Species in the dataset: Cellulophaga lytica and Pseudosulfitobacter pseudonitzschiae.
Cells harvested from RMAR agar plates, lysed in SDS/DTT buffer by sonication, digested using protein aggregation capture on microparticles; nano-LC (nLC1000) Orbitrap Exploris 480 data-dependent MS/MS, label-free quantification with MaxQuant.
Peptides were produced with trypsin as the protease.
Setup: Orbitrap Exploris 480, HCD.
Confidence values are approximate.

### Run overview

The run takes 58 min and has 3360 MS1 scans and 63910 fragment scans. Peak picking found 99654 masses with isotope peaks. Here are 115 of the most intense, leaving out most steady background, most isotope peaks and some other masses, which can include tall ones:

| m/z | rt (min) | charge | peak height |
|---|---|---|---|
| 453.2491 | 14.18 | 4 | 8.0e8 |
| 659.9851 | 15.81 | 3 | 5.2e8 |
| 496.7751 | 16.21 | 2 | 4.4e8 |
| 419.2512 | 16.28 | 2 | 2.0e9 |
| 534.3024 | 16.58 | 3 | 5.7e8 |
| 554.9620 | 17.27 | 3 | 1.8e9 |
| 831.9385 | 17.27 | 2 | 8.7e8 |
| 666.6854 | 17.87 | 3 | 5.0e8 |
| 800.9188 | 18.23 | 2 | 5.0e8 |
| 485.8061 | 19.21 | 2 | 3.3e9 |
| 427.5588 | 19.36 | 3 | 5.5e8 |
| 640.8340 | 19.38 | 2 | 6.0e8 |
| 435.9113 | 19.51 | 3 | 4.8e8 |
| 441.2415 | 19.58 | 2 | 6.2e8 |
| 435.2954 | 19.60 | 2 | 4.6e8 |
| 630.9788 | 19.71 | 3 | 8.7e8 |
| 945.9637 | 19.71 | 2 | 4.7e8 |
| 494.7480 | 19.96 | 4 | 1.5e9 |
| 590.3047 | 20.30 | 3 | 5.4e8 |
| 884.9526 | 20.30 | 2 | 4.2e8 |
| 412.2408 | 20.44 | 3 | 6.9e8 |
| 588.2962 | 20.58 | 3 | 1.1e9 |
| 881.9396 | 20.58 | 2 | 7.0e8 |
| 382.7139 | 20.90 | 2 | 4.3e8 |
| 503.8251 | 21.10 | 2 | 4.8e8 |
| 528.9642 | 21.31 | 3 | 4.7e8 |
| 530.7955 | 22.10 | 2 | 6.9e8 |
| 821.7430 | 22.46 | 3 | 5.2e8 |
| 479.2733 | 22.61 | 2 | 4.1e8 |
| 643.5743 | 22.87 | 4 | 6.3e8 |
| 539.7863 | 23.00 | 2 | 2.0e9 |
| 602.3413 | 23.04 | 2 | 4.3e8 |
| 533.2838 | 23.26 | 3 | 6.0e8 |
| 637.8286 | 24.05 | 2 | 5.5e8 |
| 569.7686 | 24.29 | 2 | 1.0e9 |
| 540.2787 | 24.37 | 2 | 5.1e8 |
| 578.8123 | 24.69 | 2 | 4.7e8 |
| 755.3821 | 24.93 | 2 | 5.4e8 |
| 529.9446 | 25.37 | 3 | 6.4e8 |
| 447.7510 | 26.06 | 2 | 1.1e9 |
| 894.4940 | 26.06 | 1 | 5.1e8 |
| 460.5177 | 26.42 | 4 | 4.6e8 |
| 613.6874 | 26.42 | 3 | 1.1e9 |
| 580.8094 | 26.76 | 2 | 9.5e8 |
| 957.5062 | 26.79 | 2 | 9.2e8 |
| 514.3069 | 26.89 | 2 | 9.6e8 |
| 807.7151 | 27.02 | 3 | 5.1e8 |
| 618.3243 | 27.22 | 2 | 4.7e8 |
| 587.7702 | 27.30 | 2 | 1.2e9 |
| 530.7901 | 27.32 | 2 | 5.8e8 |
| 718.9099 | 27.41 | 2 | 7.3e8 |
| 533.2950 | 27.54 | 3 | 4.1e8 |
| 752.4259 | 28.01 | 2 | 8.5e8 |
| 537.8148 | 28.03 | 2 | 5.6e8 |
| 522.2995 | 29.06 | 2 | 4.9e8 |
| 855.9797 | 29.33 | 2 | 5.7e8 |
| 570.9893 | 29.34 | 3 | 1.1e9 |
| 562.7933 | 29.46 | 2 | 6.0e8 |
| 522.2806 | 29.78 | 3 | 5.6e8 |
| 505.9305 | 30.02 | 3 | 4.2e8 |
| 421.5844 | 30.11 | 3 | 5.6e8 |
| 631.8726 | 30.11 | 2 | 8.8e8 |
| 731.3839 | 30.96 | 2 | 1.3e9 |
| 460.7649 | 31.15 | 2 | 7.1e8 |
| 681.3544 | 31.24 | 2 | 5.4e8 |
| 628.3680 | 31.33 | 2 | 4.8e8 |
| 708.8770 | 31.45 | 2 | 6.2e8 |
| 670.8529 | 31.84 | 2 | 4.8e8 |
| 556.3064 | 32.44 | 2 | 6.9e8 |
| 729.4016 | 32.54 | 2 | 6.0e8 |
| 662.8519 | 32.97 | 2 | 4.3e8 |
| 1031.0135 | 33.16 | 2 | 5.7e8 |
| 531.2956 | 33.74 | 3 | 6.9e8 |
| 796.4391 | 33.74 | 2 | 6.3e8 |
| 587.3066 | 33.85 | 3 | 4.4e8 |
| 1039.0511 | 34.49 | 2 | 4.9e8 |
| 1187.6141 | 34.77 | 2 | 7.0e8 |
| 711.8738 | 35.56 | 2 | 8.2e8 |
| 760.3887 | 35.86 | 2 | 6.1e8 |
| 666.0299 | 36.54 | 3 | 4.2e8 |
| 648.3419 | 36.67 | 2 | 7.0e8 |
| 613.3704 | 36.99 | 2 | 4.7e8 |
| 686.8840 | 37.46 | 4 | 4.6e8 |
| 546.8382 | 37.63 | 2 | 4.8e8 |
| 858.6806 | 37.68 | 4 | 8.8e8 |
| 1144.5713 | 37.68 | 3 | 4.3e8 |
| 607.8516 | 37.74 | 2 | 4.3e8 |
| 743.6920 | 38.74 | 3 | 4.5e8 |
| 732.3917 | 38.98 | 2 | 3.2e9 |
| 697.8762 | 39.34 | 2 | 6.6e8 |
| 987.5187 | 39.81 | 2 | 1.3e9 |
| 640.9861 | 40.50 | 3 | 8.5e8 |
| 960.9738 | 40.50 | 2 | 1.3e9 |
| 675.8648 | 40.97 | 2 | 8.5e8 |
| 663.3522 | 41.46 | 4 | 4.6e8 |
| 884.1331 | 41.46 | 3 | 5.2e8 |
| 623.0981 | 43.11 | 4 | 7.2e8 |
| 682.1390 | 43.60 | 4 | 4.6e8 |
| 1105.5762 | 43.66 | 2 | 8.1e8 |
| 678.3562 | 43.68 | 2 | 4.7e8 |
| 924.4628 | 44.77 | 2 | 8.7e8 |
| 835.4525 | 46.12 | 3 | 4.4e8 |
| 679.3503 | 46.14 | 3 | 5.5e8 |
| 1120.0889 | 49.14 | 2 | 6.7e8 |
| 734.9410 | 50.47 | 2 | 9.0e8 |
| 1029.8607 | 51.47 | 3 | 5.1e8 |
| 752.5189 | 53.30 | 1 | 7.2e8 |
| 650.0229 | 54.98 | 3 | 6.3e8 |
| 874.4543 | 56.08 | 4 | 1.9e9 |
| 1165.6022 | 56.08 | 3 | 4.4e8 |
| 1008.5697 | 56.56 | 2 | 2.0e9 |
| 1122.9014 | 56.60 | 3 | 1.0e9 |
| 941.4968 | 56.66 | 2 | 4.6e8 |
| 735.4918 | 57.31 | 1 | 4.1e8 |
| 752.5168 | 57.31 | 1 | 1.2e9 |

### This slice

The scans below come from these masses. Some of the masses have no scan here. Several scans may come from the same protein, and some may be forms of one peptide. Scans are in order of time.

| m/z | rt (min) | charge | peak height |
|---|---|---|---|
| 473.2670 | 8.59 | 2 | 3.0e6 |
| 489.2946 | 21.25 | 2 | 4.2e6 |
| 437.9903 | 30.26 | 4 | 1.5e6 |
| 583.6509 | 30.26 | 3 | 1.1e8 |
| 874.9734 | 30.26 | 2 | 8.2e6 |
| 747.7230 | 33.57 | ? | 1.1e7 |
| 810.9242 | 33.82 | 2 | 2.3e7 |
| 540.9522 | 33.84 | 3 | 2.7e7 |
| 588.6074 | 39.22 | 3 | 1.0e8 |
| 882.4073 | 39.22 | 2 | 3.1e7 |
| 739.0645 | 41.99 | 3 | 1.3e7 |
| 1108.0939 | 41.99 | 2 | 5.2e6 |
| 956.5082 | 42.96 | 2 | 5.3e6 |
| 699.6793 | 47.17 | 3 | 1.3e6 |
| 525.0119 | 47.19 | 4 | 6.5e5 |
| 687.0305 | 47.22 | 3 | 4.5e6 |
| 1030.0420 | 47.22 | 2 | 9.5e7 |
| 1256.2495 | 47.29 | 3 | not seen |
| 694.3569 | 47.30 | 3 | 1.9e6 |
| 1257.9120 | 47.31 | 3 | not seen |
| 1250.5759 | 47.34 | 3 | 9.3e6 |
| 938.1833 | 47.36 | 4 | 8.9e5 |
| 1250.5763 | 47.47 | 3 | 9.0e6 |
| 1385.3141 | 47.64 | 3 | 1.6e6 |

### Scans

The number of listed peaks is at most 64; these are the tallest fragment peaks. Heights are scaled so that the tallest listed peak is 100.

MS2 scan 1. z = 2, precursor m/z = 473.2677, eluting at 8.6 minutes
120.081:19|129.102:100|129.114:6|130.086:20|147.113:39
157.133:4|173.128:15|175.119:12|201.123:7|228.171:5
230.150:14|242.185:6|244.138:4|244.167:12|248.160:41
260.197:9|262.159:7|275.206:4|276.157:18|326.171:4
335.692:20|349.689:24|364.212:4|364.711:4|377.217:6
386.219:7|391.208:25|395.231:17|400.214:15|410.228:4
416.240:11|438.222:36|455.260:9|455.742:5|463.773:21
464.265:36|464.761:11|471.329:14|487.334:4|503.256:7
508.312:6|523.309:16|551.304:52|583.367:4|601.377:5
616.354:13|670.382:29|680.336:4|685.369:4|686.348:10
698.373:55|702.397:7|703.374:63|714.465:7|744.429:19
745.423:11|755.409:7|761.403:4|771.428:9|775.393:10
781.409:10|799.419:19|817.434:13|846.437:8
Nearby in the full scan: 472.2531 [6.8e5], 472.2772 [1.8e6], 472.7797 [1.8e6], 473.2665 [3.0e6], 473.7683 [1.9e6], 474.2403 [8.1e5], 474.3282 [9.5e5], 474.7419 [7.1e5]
Proposed sequence: SRGHLFTK, probability 0.99
From: oxoglutarate dehydrogenase (succinyl-transferring) (Celly_1820, F0RC09)
Interpreted peaks:
immonium F 120.081
y1-H2O 129.102
immonium R 129.114
y1-NH3 130.086
y1 147.113
y2-H2O 230.150
b2 244.138
y2 248.160
b5^2+ 276.157
b6^2+ 349.689
y3-H2O 377.217
b7-H2O^2+ 391.208
y3 395.231
b7^2+ 400.214
a4 410.228
b4 438.222
prec-H2O^2+ 464.265
prec-NH3^2+ 464.761
y4 508.312
a5 523.309
b5 551.304
a6 670.382
y6-NH3 685.369
b6 698.373
y6 702.397
a7 771.428
b7-H2O 781.409
b7 799.419

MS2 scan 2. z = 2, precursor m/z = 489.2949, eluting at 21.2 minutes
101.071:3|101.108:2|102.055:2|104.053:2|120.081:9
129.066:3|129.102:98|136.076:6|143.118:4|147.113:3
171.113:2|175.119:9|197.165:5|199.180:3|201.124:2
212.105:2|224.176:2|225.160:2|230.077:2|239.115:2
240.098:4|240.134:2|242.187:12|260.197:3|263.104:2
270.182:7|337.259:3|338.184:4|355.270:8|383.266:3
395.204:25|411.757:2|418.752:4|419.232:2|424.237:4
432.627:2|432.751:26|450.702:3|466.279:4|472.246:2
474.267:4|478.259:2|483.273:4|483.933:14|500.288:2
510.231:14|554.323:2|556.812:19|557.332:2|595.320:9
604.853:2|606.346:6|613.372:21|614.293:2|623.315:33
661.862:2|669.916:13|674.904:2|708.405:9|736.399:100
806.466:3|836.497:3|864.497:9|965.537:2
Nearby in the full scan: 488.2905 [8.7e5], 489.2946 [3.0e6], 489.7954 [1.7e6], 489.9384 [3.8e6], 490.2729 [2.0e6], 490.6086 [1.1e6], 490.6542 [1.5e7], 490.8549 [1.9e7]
Proposed sequence: IKLIDGYR, probability 0.99
From: oxoglutarate dehydrogenase (succinyl-transferring) (Celly_1820, F0RC09)
Interpreted peaks:
immonium K 101.108
immonium Y 136.076
y1 175.119
b2-H2O 224.176
b2-NH3 225.160
b2 242.187
b3-H2O 337.259
y2 338.184
b3 355.270
y3 395.204
y7-NH3^2+ 424.237
y7^2+ 432.751
y4 510.231
y5 623.315
y6 736.399
y7 864.497

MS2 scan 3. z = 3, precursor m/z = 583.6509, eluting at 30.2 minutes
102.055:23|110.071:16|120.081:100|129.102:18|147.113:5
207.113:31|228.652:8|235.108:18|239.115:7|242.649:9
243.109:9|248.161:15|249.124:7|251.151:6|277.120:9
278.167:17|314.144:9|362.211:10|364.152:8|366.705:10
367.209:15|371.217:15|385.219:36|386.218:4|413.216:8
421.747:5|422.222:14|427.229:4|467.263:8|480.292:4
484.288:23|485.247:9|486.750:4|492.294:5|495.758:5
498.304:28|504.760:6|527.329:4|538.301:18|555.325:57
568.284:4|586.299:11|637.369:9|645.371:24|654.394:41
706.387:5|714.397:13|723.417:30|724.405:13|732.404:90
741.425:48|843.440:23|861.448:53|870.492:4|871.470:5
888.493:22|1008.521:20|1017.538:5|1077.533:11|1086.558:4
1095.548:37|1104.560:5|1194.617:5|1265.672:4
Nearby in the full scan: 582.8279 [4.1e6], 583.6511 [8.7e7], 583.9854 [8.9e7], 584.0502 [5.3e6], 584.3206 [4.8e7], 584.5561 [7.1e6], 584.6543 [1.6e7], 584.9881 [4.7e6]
Proposed sequence: KLNQAVSFESFLHTK, probability 0.99
From: oxoglutarate dehydrogenase (succinyl-transferring) (Celly_1820, F0RC09)
Interpreted peaks:
immonium E 102.055
immonium H 110.071
immonium F 120.081
y1-H2O 129.102
y1 147.113
SF-CO internal 207.113
SF internal 235.108
HT internal 239.115
b4^2+ 242.649
NQ internal 243.109
y2 248.161
FE-CO internal 249.124
LH internal 251.151
FE internal 277.120
b5^2+ 278.167
NQA internal 314.144
b7-H2O^2+ 362.211
SFE internal 364.152
y6^2+ 366.705
y3-H2O 367.209
b7^2+ 371.217
y3 385.219
NQAV internal 413.216
y7-H2O^2+ 422.222
LNQA internal 427.229
b4-NH3 467.263
y4-H2O 480.292
b4 484.288
y8-H2O^2+ 495.758
y4 498.304
y8^2+ 504.760
a5 527.329
b5-NH3 538.301
b5 555.325
b6-NH3 637.369
y5 645.371
b6 654.394
y6-H2O 714.397
b7-H2O 723.417
b7-NH3 724.405
y6 732.404
b7 741.425
y7-H2O 843.440
y7 861.448
b8-NH3 871.470
b8 888.493
y8 1008.521
b9 1017.538
y9-H2O 1077.533
b10-H2O 1086.558
y9 1095.548
b10 1104.560
y10 1194.617

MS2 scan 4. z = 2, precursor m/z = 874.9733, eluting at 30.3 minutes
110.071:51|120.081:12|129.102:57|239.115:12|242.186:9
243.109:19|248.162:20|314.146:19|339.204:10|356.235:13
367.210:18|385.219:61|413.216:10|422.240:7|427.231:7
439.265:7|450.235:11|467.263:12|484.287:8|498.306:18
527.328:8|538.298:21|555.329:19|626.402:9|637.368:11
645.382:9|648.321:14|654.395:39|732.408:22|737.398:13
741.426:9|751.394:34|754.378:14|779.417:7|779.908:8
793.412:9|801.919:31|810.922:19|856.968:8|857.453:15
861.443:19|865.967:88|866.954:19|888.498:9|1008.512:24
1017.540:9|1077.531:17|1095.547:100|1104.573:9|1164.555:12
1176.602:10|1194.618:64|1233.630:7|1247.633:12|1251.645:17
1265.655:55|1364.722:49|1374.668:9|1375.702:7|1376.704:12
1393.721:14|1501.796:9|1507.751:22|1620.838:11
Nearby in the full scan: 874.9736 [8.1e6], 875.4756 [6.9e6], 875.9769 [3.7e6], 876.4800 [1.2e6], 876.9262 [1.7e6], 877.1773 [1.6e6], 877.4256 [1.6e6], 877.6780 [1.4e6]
Same neutral mass as scan 3, in a different charge state and at about the same time. Recurring here: scan 3's y3, y4, y5, y6, y7, y8, y9 and y10.
Proposed sequence: KLNQAVSFESFLHTK, probability 0.99
From: oxoglutarate dehydrogenase (succinyl-transferring) (Celly_1820, F0RC09)
Interpreted peaks:
immonium H 110.071
immonium F 120.081
y1-H2O 129.102
HT internal 239.115
b2 242.186
NQ internal 243.109
y2 248.162
NQA internal 314.146
b3-NH3 339.204
b3 356.235
y3-H2O 367.210
y3 385.219
NQAV internal 413.216
LNQA internal 427.231
b4-NH3 467.263
b4 484.287
y4 498.306
a5 527.328
b5-NH3 538.298
b5 555.329
a6 626.402
b6-NH3 637.368
y5 645.382
b6 654.395
y6 732.408
b7 741.426
b13^2+ 751.394
y13^2+ 754.378
b14-NH3^2+ 793.412
b14^2+ 801.919
y14^2+ 810.922
y7 861.443
prec-H2O^2+ 865.967
b8 888.498
y8 1008.512
b9 1017.540
y9-H2O 1077.531
y9 1095.547
b10 1104.573
y10-H2O 1176.602
y10 1194.618
b11-H2O 1233.630
y11-H2O 1247.633
b11 1251.645
y11 1265.655
b12 1364.722
y12-H2O 1375.702
y12-NH3 1376.704
y12 1393.721
b13 1501.796
y13 1507.751
y14 1620.838

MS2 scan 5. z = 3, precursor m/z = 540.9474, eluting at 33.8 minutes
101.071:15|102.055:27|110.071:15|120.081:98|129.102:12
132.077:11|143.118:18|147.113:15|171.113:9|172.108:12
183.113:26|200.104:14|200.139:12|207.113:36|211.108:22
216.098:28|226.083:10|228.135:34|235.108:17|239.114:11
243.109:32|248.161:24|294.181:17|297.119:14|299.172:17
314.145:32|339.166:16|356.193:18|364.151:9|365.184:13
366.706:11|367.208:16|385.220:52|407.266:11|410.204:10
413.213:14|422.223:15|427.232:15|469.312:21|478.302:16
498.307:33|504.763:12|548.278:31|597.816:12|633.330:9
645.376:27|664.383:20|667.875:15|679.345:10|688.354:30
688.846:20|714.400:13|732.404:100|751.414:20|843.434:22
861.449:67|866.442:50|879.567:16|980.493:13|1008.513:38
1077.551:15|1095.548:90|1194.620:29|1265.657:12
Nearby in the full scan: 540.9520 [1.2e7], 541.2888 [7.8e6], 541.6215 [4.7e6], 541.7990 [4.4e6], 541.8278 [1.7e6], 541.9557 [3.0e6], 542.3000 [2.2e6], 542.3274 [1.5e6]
Against scan 3, the neutral mass is about 128.11 Da lighter. The peaks in common include that scan's y5, y6, y6^2+, y7, y8, y8^2+, y9 and y10.
Proposed sequence: LNQAVSFESFLHTK, probability 0.90
From: oxoglutarate dehydrogenase (succinyl-transferring) (Celly_1820, F0RC09)
Interpreted peaks:
immonium Q 101.071
immonium E 102.055
immonium H 110.071
immonium F 120.081
y1-H2O 129.102
AV-CO internal 143.118
y1 147.113
AV internal 171.113
QA-CO internal 172.108
QA internal 200.104
a2 200.139
SF-CO internal 207.113
b2-NH3 211.108
b2 228.135
SF internal 235.108
HT internal 239.114
NQ internal 243.109
y2 248.161
QAV internal 299.172
NQA internal 314.145
b3-NH3 339.166
b3 356.193
SFE internal 364.151
y6^2+ 366.706
y3-H2O 367.208
y3 385.220
b4-NH3 410.204
NQAV internal 413.213
y7-H2O^2+ 422.223
b4 427.232
y4 498.307
y8^2+ 504.763
y9^2+ 548.278
y10^2+ 597.816
y11^2+ 633.330
y5 645.376
y12-H2O^2+ 688.354
y12-NH3^2+ 688.846
y6-H2O 714.400
y6 732.404
y7-H2O 843.434
y7 861.449
y8 1008.513
y9 1095.548
y10 1194.620
y11 1265.657

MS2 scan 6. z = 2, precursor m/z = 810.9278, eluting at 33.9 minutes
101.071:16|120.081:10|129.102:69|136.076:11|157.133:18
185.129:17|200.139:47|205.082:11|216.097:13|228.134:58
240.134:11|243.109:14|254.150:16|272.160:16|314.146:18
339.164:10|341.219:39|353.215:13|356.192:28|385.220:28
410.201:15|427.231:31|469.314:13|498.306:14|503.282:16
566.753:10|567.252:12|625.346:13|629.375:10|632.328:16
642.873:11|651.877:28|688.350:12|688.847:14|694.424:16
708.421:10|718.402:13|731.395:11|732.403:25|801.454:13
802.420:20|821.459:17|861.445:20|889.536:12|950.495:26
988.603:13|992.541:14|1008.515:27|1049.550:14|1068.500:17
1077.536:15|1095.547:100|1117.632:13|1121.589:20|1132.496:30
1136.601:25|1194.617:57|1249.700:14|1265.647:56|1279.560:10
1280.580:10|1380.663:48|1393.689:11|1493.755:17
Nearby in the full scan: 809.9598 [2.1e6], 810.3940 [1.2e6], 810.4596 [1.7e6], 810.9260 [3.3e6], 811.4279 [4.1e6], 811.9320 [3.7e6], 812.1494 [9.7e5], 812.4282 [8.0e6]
Same neutral mass as scan 5, in a different charge state and at about the same time. Recurring here: scan 5's y3, y4, y6, y7, y8, y9, y10 and y11.
Proposed sequence: LNQAVSFESFLHTK, probability 0.99
From: oxoglutarate dehydrogenase (succinyl-transferring) (Celly_1820, F0RC09)
Interpreted peaks:
immonium Q 101.071
immonium F 120.081
y1-H2O 129.102
a2 200.139
b2 228.134
NQ internal 243.109
NQA internal 314.146
b3-NH3 339.164
b3 356.192
y3 385.220
b4-NH3 410.201
b4 427.231
y4 498.306
y12-H2O^2+ 688.350
y12-NH3^2+ 688.847
y6 732.403
y7 861.445
y8 1008.515
y9-H2O 1077.536
y9 1095.547
y10 1194.617
y11 1265.647
Further peaks fit a co-eluting peptide: KIDESVESAFEVLR/2 at m/z 811.43, with y8 950.495, y10 1136.601, y12 1380.663, y13 1493.755

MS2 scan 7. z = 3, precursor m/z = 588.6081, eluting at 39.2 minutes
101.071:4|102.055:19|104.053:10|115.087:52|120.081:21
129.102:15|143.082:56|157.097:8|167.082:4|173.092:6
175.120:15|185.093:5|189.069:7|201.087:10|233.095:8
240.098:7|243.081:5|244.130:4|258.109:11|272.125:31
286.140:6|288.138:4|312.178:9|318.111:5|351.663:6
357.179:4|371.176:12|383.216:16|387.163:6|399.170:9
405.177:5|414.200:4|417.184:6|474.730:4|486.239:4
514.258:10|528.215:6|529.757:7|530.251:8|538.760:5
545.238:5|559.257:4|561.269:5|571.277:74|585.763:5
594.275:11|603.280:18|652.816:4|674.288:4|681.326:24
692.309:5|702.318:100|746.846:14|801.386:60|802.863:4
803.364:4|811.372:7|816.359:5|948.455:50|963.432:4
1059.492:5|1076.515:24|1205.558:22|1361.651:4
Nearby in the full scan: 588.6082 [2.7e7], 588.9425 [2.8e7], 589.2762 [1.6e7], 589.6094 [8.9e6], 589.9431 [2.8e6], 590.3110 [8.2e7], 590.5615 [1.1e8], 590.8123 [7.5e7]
Proposed sequence: AAEMGVEQFVMGMAHR, probability 0.99
From: oxoglutarate dehydrogenase (succinyl-transferring) (Celly_1820, F0RC09)
Interpreted peaks:
immonium Q 101.071
immonium E 102.055
immonium M 104.053
a2 115.087
immonium F 120.081
GV-CO internal 129.102
b2 143.082
GV internal 157.097
AE-CO internal 173.092
y1 175.120
MG internal 189.069
AE internal 201.087
EQ-H2O internal 240.098
a3 244.130
EQ internal 258.109
b3 272.125
y5^2+ 286.140
MGV internal 288.138
y2 312.178
EMG internal 318.111
y6^2+ 351.663
VEQ internal 357.179
y3 383.216
EQF internal 405.177
GVEQ internal 414.200
EMGV internal 417.184
y8^2+ 474.730
y4 514.258
y9-NH3^2+ 530.251
y9^2+ 538.760
b6 559.257
y5 571.277
y10-H2O^2+ 594.275
y10^2+ 603.280
y11^2+ 652.816
y12^2+ 681.326
y6 702.318
y13^2+ 746.846
y7 801.386
y14-NH3^2+ 802.863
y14-NH3^2+ isotope 803.364
y14^2+ 811.372
b8 816.359
y8 948.455
b9 963.432
y9-NH3 1059.492
y9 1076.515
y10 1205.558
y12 1361.651

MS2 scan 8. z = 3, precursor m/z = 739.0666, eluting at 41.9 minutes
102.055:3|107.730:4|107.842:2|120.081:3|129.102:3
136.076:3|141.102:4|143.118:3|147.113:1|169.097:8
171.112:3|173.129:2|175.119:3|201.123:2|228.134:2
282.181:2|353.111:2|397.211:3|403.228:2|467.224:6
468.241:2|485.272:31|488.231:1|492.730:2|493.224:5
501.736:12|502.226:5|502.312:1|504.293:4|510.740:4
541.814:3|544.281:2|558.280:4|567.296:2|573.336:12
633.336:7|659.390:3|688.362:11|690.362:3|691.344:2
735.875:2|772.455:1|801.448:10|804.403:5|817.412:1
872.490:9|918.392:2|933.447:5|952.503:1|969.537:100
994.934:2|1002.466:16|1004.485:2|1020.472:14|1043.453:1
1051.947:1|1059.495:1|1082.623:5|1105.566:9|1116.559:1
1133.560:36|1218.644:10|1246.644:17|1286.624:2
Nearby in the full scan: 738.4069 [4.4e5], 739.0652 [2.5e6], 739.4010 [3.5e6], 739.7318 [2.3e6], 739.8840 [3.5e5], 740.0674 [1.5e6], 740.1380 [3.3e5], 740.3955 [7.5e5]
Proposed sequence: RFSIEGNESLIPALDAVVER, probability 0.99
From: oxoglutarate dehydrogenase (succinyl-transferring) (Celly_1820, F0RC09)
Interpreted peaks:
immonium E 102.055
immonium F 120.081
PA-CO internal 141.102
AV-CO internal 143.118
PA internal 169.097
AV internal 171.112
SI-CO internal 173.129
y1 175.119
SI internal 201.123
IPA internal 282.181
PALD internal 397.211
y3 403.228
b8^2+ 467.224
y9^2+ 485.272
b9-H2O^2+ 501.736
b9-NH3^2+ 502.226
b4 504.293
b9^2+ 510.740
y10^2+ 541.814
b10-H2O^2+ 558.280
y5 573.336
b5 633.336
y6 688.362
b6 690.362
y7 801.448
b7 804.403
y8 872.490
b8 933.447
y9-NH3 952.503
y9 969.537
b9-H2O 1002.466
b9 1020.472
y10 1082.623
a10 1105.566
b10 1133.560
a11 1218.644
b11 1246.644

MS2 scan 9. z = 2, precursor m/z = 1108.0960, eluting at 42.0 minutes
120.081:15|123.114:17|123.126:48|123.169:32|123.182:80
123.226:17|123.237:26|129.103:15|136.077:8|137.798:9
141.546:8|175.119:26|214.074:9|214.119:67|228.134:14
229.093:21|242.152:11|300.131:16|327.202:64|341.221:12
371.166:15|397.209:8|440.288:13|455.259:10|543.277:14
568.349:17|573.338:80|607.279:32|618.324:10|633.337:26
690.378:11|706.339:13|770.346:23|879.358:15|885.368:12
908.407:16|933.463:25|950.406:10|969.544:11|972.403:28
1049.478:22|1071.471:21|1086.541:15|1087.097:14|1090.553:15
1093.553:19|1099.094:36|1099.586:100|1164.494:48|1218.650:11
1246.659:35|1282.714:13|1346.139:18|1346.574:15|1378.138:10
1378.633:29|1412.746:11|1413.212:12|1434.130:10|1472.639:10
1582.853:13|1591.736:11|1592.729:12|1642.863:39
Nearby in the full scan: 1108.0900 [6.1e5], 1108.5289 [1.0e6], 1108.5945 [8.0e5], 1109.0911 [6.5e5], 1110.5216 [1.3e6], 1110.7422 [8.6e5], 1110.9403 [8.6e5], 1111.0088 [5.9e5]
Same neutral mass as scan 8, at another charge and at about the same time. Shared peaks include scan 8's b5, b8, b11, y1, y5 and y9.
Proposed sequence: RFSIEGNESLIPALDAVVER, probability 0.90
From: oxoglutarate dehydrogenase (succinyl-transferring) (Celly_1820, F0RC09)
Interpreted peaks:
immonium F 120.081
y1 175.119
PALD internal 397.209
y5 573.338
b5 633.337
b8 933.463
y9 969.544
prec-H2O^2+ 1099.094
prec-NH3^2+ 1099.586
a11 1218.650
b11 1246.659
y15 1582.853
b15 1642.863

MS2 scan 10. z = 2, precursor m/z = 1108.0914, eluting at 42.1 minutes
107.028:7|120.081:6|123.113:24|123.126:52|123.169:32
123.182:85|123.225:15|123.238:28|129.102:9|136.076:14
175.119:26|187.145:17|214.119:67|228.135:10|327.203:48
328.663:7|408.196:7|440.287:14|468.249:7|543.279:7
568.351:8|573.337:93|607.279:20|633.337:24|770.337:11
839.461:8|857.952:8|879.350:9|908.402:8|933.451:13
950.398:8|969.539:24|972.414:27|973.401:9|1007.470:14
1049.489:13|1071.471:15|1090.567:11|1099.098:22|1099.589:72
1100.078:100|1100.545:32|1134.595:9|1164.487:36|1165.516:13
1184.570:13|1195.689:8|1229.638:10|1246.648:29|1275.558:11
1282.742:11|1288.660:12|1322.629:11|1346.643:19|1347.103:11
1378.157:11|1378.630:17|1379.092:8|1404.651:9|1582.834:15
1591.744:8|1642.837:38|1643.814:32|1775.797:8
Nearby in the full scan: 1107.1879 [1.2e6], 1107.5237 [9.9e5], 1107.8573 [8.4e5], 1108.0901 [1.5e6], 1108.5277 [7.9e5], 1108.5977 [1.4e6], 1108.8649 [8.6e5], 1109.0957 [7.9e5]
Same precursor as scan 9 and at about the same time. The peaks in common include that scan's b5, b8, b11, b15, y1, y5, y9 and y15.
Proposed sequence: RFSIEGNESLIPALDAVVER, probability 0.90
From: oxoglutarate dehydrogenase (succinyl-transferring) (Celly_1820, F0RC09)
Interpreted peaks:
immonium F 120.081
y1 175.119
PALDA internal 468.249
y5 573.337
b5 633.337
b8 933.451
y9 969.539
prec-H2O^2+ 1099.098
prec-NH3^2+ 1099.589
b11 1246.648
y12 1282.742
y15 1582.834
b15 1642.837

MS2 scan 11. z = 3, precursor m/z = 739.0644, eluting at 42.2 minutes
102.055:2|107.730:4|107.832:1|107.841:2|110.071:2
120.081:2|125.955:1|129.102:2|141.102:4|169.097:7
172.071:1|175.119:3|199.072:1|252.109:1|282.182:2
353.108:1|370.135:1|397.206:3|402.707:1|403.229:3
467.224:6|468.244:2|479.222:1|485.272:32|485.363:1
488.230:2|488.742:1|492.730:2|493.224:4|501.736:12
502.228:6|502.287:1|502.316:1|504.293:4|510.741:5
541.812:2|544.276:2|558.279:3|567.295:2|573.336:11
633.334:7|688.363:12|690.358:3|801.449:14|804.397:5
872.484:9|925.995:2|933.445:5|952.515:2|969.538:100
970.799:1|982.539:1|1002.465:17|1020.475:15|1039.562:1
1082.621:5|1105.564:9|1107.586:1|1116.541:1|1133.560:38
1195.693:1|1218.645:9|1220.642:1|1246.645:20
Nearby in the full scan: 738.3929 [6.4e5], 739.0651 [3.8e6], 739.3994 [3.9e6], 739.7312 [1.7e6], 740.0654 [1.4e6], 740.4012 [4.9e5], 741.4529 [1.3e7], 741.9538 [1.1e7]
Same neutral mass as scan 10, in a different charge state and at about the same time. Recurring here: scan 10's b5, b8, b11, y1, y5 and y9.
Proposed sequence: RFSIEGNESLIPALDAVVER, probability 0.99
From: oxoglutarate dehydrogenase (succinyl-transferring) (Celly_1820, F0RC09)
Interpreted peaks:
immonium E 102.055
immonium F 120.081
PA-CO internal 141.102
PA internal 169.097
GN internal 172.071
y1 175.119
IPA internal 282.182
PALD internal 397.206
b7^2+ 402.707
y3 403.229
b8^2+ 467.224
PALDA internal 468.244
y9^2+ 485.272
b9-H2O^2+ 501.736
b9-NH3^2+ 502.228
b4 504.293
b9^2+ 510.741
y10^2+ 541.812
b10-H2O^2+ 558.279
y5 573.336
b5 633.334
y6 688.363
b6 690.358
y7 801.449
b7 804.397
y8 872.484
b8 933.445
y9-NH3 952.515
y9 969.538
b9-H2O 1002.465
b9 1020.475
y10 1082.621
a10 1105.564
b10-NH3 1116.541
b10 1133.560
a11 1218.645
b11 1246.645

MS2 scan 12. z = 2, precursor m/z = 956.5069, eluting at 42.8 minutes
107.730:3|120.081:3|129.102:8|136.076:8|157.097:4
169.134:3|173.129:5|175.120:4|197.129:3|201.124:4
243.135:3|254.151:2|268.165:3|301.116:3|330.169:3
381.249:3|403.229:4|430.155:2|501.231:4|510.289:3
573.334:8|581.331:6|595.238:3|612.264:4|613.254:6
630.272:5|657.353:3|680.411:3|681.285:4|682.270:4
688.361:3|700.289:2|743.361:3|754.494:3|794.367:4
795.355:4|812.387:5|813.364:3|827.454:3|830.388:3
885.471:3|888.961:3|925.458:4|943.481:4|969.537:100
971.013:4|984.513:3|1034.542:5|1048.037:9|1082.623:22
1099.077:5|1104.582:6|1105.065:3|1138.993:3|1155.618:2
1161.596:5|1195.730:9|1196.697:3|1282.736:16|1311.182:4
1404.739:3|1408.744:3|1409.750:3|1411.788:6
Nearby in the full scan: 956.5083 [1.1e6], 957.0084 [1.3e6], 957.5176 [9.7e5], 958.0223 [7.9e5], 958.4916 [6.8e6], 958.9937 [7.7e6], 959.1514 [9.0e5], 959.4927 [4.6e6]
Compared with scan 10, the neutral mass is about 303.17 Da lighter. Shared peaks include scan 10's y1, y5, y9 and y12. Shifted by that mass: scan 10's b5 to 330.169 (b3 here), b8 to 630.272 (b6 here), b11 to 943.481 (b9 here).
Proposed sequence: SIEGNESLIPALDAVVER, probability 0.99
From: oxoglutarate dehydrogenase (succinyl-transferring) (Celly_1820, F0RC09)
Interpreted peaks:
a2 173.129
y1 175.120
b2 201.124
IE internal 243.135
EGN internal 301.116
b3 330.169
y3 403.229
EGNE internal 430.155
b5 501.231
y5 573.334
b6-H2O 612.264
b6-NH3 613.254
b6 630.272
y6 688.361
b7-NH3 700.289
b8-H2O 812.387
b8-NH3 813.364
b8 830.388
b9-H2O 925.458
b9 943.481
y9 969.537
y10 1082.623
y12 1282.736
y13 1411.788

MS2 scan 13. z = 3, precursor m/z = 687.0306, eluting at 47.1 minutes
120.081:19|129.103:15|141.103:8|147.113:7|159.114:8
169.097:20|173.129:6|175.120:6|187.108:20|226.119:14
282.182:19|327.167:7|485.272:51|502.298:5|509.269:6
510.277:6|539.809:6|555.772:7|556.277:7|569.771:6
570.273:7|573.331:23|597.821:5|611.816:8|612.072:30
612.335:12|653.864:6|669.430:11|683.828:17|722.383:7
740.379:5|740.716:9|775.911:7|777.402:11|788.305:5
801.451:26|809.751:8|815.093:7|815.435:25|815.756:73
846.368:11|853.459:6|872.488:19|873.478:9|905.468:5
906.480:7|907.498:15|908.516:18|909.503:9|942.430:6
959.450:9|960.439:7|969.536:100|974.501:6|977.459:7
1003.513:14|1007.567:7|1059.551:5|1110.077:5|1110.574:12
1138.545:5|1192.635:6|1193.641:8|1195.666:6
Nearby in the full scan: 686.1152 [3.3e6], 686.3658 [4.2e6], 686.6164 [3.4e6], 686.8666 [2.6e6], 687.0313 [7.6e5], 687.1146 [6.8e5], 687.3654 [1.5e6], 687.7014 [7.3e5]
Against scan 12, this peptide measures about 147.07 Da heavier. Recurring here: scan 12's y1, y5 and y9. Moved by the same mass: scan 12's b8 to 977.459 (b9 here).
Proposed sequence: FSIEGNESLIPALDAVVER, probability 0.90
From: oxoglutarate dehydrogenase (succinyl-transferring) (Celly_1820, F0RC09)
Interpreted peaks:
immonium F 120.081
y1 175.120
IPA internal 282.182
y9^2+ 485.272
y4 502.298
y5 573.331
y7 801.451
b8-H2O 846.368
y8 872.488
b9-H2O 959.450
b9-NH3 960.439
y9 969.536
b9 977.459

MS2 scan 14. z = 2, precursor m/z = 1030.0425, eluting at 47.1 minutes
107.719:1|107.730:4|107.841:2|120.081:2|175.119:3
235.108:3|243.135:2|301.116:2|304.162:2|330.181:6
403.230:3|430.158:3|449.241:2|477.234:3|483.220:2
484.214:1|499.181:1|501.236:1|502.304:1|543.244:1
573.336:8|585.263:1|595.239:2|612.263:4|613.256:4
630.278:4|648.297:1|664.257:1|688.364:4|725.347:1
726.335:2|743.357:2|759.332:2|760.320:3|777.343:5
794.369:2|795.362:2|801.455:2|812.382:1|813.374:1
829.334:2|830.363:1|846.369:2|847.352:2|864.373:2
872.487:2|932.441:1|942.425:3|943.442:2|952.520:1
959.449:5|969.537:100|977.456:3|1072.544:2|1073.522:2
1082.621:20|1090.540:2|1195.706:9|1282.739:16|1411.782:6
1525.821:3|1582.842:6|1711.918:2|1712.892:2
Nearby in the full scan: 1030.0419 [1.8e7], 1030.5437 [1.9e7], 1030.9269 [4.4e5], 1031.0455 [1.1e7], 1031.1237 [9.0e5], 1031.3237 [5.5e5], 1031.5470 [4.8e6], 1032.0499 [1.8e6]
Same neutral mass as scan 13, at another charge and at about the same time. Shared peaks include scan 13's b9, y1, y4, y5, y7, y8 and y9.
Proposed sequence: FSIEGNESLIPALDAVVER, probability 0.99
From: oxoglutarate dehydrogenase (succinyl-transferring) (Celly_1820, F0RC09)
Interpreted peaks:
immonium F 120.081
y1 175.119
b2 235.108
IE internal 243.135
EGN internal 301.116
y2 304.162
b3-H2O 330.181
y3 403.230
EGNE internal 430.158
a4 449.241
b4 477.234
y4 502.304
y5 573.336
b6 648.297
y6 688.364
b7-H2O 759.332
b7-NH3 760.320
b7 777.343
y7 801.455
b8-H2O 846.369
b8-NH3 847.352
b8 864.373
y8 872.487
y9-NH3 952.520
b9-H2O 959.449
y9 969.537
b9 977.456
b10-NH3 1073.522
y10 1082.621
b10 1090.540
y11 1195.706
y12 1282.739
y13 1411.782
y14 1525.821
y15 1582.842

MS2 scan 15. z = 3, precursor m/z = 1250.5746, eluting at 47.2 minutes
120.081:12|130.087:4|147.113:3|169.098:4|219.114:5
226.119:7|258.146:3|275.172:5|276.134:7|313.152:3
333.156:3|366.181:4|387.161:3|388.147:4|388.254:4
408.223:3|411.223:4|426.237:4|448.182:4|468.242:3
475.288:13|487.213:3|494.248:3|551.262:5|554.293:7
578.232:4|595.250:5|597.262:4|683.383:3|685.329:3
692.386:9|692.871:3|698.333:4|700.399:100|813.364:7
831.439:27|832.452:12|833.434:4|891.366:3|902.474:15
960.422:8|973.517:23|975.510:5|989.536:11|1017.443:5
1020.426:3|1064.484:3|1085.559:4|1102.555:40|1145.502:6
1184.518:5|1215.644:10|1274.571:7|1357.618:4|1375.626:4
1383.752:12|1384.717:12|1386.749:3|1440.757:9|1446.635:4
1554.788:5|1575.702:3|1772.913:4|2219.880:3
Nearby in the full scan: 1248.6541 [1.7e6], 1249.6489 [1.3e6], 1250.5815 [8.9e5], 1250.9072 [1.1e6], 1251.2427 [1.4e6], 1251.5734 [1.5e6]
Proposed sequence: AFFQGFDFGQETAQEEFSENGPAIEAAMPQSLQK, probability 0.99
From: oxoglutarate dehydrogenase (succinyl-transferring) (Celly_1820, F0RC09)
Interpreted peaks:
immonium F 120.081
y1-NH3 130.087
y1 147.113
PA internal 169.098
b2 219.114
PQ internal 226.119
y2-NH3 258.146
y2 275.172
FQ internal 276.134
PQS internal 313.152
FQG internal 333.156
b3 366.181
SENG internal 388.147
y3 388.254
PAIE internal 411.223
PQSL internal 426.237
QGFD internal 448.182
y4 475.288
b4 494.248
b5 551.262
PQSLQ internal 554.293
y6-NH3 683.383
b6 698.333
y6 700.399
b7 813.364
y7 831.439
y8 902.474
b8 960.422
y9 973.517
b9 1017.443
y10 1102.555
b10 1145.502
y11 1215.644
y13 1383.752
y14 1440.757
b13 1446.635
y15 1554.788

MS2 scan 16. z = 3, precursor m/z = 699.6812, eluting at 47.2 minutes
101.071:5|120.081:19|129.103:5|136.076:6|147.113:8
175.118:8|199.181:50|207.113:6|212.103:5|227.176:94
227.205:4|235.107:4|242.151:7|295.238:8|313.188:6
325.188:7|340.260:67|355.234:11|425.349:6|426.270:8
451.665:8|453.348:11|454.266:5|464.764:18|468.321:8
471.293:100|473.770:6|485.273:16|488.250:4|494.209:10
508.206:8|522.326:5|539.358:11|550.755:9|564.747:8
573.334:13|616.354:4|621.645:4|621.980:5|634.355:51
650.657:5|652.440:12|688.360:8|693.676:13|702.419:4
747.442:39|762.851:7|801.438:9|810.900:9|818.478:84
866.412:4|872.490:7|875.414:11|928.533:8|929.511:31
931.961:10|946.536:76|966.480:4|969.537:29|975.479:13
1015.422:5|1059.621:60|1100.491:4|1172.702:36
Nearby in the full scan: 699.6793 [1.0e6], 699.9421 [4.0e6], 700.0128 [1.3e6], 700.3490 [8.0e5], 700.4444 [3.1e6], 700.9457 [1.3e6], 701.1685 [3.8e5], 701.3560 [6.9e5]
Relative to scan 14, this peptide measures about 37.95 Da heavier. Shared peaks include that scan's b2, y1, y5, y6, y7, y8 and y9. Moved by the same mass: scan 14's b9 to 1015.422.
Proposed sequence: FSIEGNESLIPALDAVVER with a potassium ion in place of a proton (+37.956 Da); the site is not settled, probability 0.90
From: oxoglutarate dehydrogenase (succinyl-transferring) (Celly_1820, F0RC09)
Interpreted peaks:
immonium F 120.081
y1 175.118
a2 207.113
b2 235.107
y9^2+ 485.273
y5 573.334
y17^3+ 621.645
y17^3+ isotope 621.980
y18^3+ 650.657
y6 688.360
prec-H2O^3+ 693.676
y7 801.438
y15^2+ 810.900
y16-H2O^2+ 866.412
y8 872.490
y16^2+ 875.414
y17^2+ 931.961
y18-H2O^2+ 966.480
y9 969.537
y18^2+ 975.479
b9 1015.422

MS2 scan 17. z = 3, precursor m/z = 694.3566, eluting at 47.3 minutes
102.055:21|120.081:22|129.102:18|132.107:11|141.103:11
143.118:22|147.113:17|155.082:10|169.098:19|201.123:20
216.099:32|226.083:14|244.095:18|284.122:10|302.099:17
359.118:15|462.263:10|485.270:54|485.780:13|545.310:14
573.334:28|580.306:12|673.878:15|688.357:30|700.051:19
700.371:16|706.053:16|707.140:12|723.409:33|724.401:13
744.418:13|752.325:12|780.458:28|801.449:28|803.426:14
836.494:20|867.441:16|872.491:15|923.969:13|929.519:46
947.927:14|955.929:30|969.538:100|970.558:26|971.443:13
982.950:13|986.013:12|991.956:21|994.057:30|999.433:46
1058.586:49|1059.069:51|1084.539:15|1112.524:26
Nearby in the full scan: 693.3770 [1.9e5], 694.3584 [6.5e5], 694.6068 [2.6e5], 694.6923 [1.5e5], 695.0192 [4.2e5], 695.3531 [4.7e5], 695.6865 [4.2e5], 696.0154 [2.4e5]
Proposed sequence: FSIEGNESLIPALDAVVER plus a sodium ion in place of a proton (+21.982 Da), site not determined, probability 0.40; else anything else, probability 0.60
From: oxoglutarate dehydrogenase (succinyl-transferring) (Celly_1820, F0RC09), if the peptide is right
Interpreted peaks:
immonium E 102.055
immonium F 120.081
y9^2+ 485.270
y5 573.334
y6 688.357
y7 801.449
y16^2+ 867.441
y8 872.491
y17^2+ 923.969
y9 969.538
a9 971.443
b9 999.433
b10 1112.524

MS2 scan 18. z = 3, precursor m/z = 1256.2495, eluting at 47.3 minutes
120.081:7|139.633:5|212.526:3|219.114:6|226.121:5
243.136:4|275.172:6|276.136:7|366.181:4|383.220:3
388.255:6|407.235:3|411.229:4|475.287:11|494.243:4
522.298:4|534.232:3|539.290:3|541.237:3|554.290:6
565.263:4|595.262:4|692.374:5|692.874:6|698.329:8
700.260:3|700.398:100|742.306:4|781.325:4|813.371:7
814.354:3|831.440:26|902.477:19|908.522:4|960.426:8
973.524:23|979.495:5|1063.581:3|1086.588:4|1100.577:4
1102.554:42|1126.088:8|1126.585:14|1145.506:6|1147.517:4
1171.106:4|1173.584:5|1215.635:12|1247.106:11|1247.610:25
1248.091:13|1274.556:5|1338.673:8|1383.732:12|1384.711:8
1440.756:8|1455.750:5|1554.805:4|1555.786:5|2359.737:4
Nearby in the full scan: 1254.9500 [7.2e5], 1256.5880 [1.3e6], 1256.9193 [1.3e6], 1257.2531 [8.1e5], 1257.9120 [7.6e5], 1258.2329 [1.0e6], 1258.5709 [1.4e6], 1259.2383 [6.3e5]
Proposed sequence: AFFQGFDFGQETAQEEFSENGP[Oxidation]AIEAAMPQSLQK with an M+1 precursor, probability 0.99
From: oxoglutarate dehydrogenase (succinyl-transferring) (Celly_1820, F0RC09)
Interpreted peaks:
immonium F 120.081
b2 219.114
PQ internal 226.121
IE internal 243.136
y2 275.172
FQ internal 276.136
b3 366.181
y3 388.255
y4 475.287
b4 494.243
b5-NH3 534.232
PQSLQ internal 554.290
b6 698.329
y6 700.398
b7 813.371
y7 831.440
y8 902.477
b8 960.426
y9 973.524
y10 1102.554
b10 1145.506
y11 1215.635
b11 1274.556

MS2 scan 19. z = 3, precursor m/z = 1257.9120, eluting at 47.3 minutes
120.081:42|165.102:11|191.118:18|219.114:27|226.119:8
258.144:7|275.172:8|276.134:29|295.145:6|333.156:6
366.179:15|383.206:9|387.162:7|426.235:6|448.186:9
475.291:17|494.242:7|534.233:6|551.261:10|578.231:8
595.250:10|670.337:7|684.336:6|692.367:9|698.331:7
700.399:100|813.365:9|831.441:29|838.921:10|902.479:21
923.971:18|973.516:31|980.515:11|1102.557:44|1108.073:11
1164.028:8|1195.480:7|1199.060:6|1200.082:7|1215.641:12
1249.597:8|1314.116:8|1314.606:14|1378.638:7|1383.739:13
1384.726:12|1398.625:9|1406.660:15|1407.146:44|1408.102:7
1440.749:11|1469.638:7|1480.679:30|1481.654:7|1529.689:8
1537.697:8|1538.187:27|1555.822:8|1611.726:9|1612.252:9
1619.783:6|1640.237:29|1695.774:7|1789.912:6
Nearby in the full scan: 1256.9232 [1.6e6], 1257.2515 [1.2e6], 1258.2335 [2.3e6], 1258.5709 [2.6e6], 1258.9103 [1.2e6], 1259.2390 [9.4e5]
Compared with scan 15, the neutral mass is about 22.01 Da heavier. The peaks in common include that scan's y6, y7, y8, y9, y10, y11, y13 and y14.
Proposed sequence: AFFQGFDFGQETAQEEFSENGPAIEAAMPQSLQK, carrying a sodium ion in place of a proton (+21.982 Da) at an undetermined site, probability 0.90
From: oxoglutarate dehydrogenase (succinyl-transferring) (Celly_1820, F0RC09)
Interpreted peaks:
immonium F 120.081
a2 191.118
b2 219.114
PQ internal 226.119
y2-NH3 258.144
y2 275.172
FQ internal 276.134
FF internal 295.145
FQG internal 333.156
b3 366.179
PQSL internal 426.235
QGFD internal 448.186
y4 475.291
b4 494.242
b5-NH3 534.233
b5 551.261
a6 670.337
y13^2+ 692.367
b6 698.331
y6 700.399
b7 813.365
y7 831.441
y8 902.479
y9 973.516
y10 1102.557
y22^2+ 1199.060
y11 1215.641
y23^2+ 1249.597
y24^2+ 1314.116
y13 1383.739
y26^2+ 1406.660
y14 1440.749
y28^2+ 1537.697

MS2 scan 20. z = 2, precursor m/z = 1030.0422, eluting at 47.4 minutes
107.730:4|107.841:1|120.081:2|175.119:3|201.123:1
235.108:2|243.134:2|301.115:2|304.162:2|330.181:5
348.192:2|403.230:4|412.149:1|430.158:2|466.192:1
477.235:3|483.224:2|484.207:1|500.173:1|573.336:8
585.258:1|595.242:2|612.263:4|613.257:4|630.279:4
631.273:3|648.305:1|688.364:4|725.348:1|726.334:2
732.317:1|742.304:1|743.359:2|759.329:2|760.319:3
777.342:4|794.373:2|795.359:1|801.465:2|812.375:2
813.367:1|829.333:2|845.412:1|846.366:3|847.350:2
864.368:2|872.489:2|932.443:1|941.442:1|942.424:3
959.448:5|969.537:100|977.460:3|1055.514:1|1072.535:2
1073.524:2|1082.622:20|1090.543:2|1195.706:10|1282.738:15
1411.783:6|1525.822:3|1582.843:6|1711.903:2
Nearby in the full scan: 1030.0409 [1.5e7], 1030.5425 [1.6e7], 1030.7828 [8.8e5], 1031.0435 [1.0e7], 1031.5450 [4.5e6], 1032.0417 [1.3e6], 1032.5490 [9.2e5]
Same neutral mass as scan 13, at another charge and at about the same time. The peaks in common include that scan's b9, y1, y5, y8 and y9.
Proposed sequence: FSIEGNESLIPALDAVVER, probability 0.99
From: oxoglutarate dehydrogenase (succinyl-transferring) (Celly_1820, F0RC09)
Interpreted peaks:
immonium F 120.081
y1 175.119
SI internal 201.123
b2 235.108
IE internal 243.134
EGN internal 301.115
y2 304.162
b3-H2O 330.181
b3 348.192
y3 403.230
EGNE internal 430.158
b4 477.235
y5 573.336
b6-NH3 631.273
b6 648.305
y6 688.364
b7-H2O 759.329
b7-NH3 760.319
b7 777.342
b8-H2O 846.366
b8-NH3 847.350
b8 864.368
y8 872.489
b9-H2O 959.448
y9 969.537
b9 977.460
b10-H2O 1072.535
b10-NH3 1073.524
y10 1082.622
b10 1090.543
y11 1195.706
y12 1282.738
y13 1411.783
y14 1525.822
y15 1582.843
y16 1711.903

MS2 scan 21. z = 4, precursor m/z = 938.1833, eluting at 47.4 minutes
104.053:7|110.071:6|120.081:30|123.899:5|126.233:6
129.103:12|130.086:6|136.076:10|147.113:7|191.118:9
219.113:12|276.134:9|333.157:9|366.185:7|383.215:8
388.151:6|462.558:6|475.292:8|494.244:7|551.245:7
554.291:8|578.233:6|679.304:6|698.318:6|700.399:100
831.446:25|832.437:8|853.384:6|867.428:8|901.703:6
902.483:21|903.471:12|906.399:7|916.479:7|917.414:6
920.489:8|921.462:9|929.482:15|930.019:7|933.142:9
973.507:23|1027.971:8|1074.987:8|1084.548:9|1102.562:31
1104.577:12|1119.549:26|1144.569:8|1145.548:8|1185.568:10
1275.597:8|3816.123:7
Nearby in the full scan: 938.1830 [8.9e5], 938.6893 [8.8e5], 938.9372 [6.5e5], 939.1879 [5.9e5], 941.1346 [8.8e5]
Same neutral mass as scan 15, in a different charge state and at about the same time. Recurring here: scan 15's b6, y1, y4, y6, y7, y8, y9 and y10.
Proposed sequence: AFFQGFDFGQETAQEEFSENGPAIEAAMPQSLQK, probability 0.90
From: oxoglutarate dehydrogenase (succinyl-transferring) (Celly_1820, F0RC09)
Interpreted peaks:
immonium M 104.053
immonium F 120.081
y1-H2O 129.103
y1-NH3 130.086
y1 147.113
a2 191.118
b2 219.113
FQ internal 276.134
FQG internal 333.157
b3 366.185
SENG internal 388.151
y4 475.292
b4 494.244
b6 698.318
y6 700.399
y7 831.446
y8 902.483
y9 973.507
y10-H2O 1084.548
y10 1102.562

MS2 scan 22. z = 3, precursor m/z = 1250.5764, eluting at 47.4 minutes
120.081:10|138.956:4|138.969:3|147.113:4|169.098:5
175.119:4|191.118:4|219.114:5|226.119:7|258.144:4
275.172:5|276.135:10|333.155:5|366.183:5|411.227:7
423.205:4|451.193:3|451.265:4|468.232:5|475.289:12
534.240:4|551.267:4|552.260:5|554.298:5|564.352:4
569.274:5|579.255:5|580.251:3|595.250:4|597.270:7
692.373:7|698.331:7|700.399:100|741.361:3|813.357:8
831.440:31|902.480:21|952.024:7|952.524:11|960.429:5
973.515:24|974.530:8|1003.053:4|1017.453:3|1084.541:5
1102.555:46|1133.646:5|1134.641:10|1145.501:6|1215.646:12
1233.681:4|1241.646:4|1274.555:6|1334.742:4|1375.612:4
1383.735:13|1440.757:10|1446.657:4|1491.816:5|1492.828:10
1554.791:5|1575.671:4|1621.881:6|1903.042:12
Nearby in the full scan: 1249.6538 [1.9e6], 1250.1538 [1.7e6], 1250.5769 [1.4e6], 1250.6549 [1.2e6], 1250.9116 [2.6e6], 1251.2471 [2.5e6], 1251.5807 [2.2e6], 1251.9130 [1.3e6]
Same neutral mass as scan 21, in a different charge state and at about the same time. Shared peaks include scan 21's b6, y1, y4, y6, y7, y8, y9 and y10.
Proposed sequence: AFFQGFDFGQETAQEEFSENGPAIEAAMPQSLQK, probability 0.99
From: oxoglutarate dehydrogenase (succinyl-transferring) (Celly_1820, F0RC09)
Interpreted peaks:
immonium F 120.081
y1 147.113
PA internal 169.098
a2 191.118
b2 219.114
PQ internal 226.119
y2-NH3 258.144
y2 275.172
FQ internal 276.135
FQG internal 333.155
b3 366.183
PAIE internal 411.227
FFQ internal 423.205
y4 475.289
b5-NH3 534.240
b5 551.267
PQSLQ internal 554.298
y13^2+ 692.373
b6 698.331
y6 700.399
b7 813.357
y7 831.440
y8 902.480
b8 960.429
y9 973.515
b9 1017.453
y10-H2O 1084.541
y10 1102.555
b10 1145.501
y11 1215.646
b11 1274.555
b12 1375.612
y13 1383.735
y14 1440.757
y15 1554.791

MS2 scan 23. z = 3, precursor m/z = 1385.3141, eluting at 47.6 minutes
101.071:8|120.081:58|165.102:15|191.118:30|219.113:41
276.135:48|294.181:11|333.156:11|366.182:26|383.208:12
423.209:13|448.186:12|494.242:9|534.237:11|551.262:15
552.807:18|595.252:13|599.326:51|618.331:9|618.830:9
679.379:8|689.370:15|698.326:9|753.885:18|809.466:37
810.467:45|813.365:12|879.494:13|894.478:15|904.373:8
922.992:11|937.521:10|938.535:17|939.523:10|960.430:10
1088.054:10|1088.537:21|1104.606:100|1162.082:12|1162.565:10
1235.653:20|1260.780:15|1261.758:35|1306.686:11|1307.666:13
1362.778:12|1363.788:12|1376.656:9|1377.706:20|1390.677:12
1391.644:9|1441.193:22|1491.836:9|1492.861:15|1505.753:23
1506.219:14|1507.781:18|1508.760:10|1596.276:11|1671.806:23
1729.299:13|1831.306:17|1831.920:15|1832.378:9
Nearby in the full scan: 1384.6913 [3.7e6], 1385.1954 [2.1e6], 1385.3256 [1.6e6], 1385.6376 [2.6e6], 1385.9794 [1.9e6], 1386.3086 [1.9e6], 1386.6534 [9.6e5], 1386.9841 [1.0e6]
Relative to scan 22, this peptide measures about 404.21 Da heavier. Shared peaks include that scan's b2, b3, b5, b6, b7 and b8. Moved by the same mass: that scan's y2 to 679.379 (y5 here), y4 to 879.494 (y7 here), y6 to 1104.606 (y9 here), y7 to 1235.653 (y10 here), y8 to 1306.686 (y11 here).
Proposed sequence: AFFQGFDFGQETAQEEFSENGPAIEAAMPQSLQKEFK, probability 0.99
From: oxoglutarate dehydrogenase (succinyl-transferring) (Celly_1820, F0RC09)
Interpreted peaks:
immonium Q 101.071
immonium F 120.081
a2 191.118
b2 219.113
FQ internal 276.135
y2 294.181
FQG internal 333.156
b3 366.182
QGFD internal 448.186
b4 494.242
b5-NH3 534.237
b5 551.262
y9^2+ 552.807
y10^2+ 618.331
y10^2+ isotope 618.830
y5 679.379
y12^2+ 689.370
b6 698.326
y13^2+ 753.885
b7 813.365
y7 879.494
y16^2+ 894.478
y17^2+ 922.992
b8 960.430
y20^2+ 1088.054
y9 1104.606
y10 1235.653
y11 1306.686
y12 1377.706

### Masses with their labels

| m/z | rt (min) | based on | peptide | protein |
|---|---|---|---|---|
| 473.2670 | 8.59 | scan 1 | SRGHLFTK | oxoglutarate dehydrogenase (succinyl-transferring) (F0RC09) |
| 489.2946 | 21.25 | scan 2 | IKLIDGYR | oxoglutarate dehydrogenase (succinyl-transferring) (F0RC09) |
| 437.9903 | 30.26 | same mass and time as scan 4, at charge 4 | KLNQAVSFESFLHTK | oxoglutarate dehydrogenase (succinyl-transferring) (F0RC09) |
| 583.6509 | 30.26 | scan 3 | KLNQAVSFESFLHTK | oxoglutarate dehydrogenase (succinyl-transferring) (F0RC09) |
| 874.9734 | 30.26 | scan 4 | KLNQAVSFESFLHTK | oxoglutarate dehydrogenase (succinyl-transferring) (F0RC09) |
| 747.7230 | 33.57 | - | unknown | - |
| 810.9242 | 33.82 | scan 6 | LNQAVSFESFLHTK | oxoglutarate dehydrogenase (succinyl-transferring) (F0RC09) |
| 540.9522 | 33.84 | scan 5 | LNQAVSFESFLHTK | oxoglutarate dehydrogenase (succinyl-transferring) (F0RC09) |
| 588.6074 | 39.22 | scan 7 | AAEMGVEQFVMGMAHR | oxoglutarate dehydrogenase (succinyl-transferring) (F0RC09) |
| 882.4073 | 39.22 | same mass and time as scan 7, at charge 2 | AAEMGVEQFVMGMAHR | oxoglutarate dehydrogenase (succinyl-transferring) (F0RC09) |
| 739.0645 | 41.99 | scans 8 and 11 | RFSIEGNESLIPALDAVVER | oxoglutarate dehydrogenase (succinyl-transferring) (F0RC09) |
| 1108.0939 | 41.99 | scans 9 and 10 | RFSIEGNESLIPALDAVVER | oxoglutarate dehydrogenase (succinyl-transferring) (F0RC09) |
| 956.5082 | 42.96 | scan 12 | SIEGNESLIPALDAVVER | oxoglutarate dehydrogenase (succinyl-transferring) (F0RC09) |
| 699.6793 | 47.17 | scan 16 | FSIEGNESLIPALDAVVER + a potassium ion in place of a proton (+37.956 Da) (site open) | oxoglutarate dehydrogenase (succinyl-transferring) (F0RC09) |
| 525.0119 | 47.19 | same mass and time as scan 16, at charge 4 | FSIEGNESLIPALDAVVER with a potassium ion in place of a proton (+37.956 Da); the site is not settled | oxoglutarate dehydrogenase (succinyl-transferring) (F0RC09) |
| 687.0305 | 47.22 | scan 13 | FSIEGNESLIPALDAVVER | oxoglutarate dehydrogenase (succinyl-transferring) (F0RC09) |
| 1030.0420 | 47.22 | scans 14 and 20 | FSIEGNESLIPALDAVVER | oxoglutarate dehydrogenase (succinyl-transferring) (F0RC09) |
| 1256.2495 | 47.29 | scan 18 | AFFQGFDFGQETAQEEFSENGP[Oxidation]AIEAAMPQSLQK with an M+1 precursor | oxoglutarate dehydrogenase (succinyl-transferring) (F0RC09) |
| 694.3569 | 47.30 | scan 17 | FSIEGNESLIPALDAVVER plus a sodium ion in place of a proton (+21.982 Da), site not determined (only a guess) | oxoglutarate dehydrogenase (succinyl-transferring) (F0RC09), if the peptide is right |
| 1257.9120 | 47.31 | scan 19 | AFFQGFDFGQETAQEEFSENGPAIEAAMPQSLQK, carrying a sodium ion in place of a proton (+21.982 Da) at an undetermined site | oxoglutarate dehydrogenase (succinyl-transferring) (F0RC09) |
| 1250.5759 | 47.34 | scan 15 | AFFQGFDFGQETAQEEFSENGPAIEAAMPQSLQK | oxoglutarate dehydrogenase (succinyl-transferring) (F0RC09) |
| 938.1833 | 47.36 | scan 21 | AFFQGFDFGQETAQEEFSENGPAIEAAMPQSLQK | oxoglutarate dehydrogenase (succinyl-transferring) (F0RC09) |
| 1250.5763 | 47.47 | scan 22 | AFFQGFDFGQETAQEEFSENGPAIEAAMPQSLQK | oxoglutarate dehydrogenase (succinyl-transferring) (F0RC09) |
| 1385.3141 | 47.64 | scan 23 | AFFQGFDFGQETAQEEFSENGPAIEAAMPQSLQKEFK | oxoglutarate dehydrogenase (succinyl-transferring) (F0RC09) |

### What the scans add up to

- Scans 1, 2, 3, 4, 5, 6, 7, 8, 9, 10, 11, 12, 13, 14, 15, 16, 18, 19, 20, 21, 22 and 23: 10 peptides of oxoglutarate dehydrogenase (succinyl-transferring) (Celly_1820, F0RC09). These scans cover residues 35-71, 73-88, 186-200 and 206-241 of its 922 residues. Scan 17 may belong here too.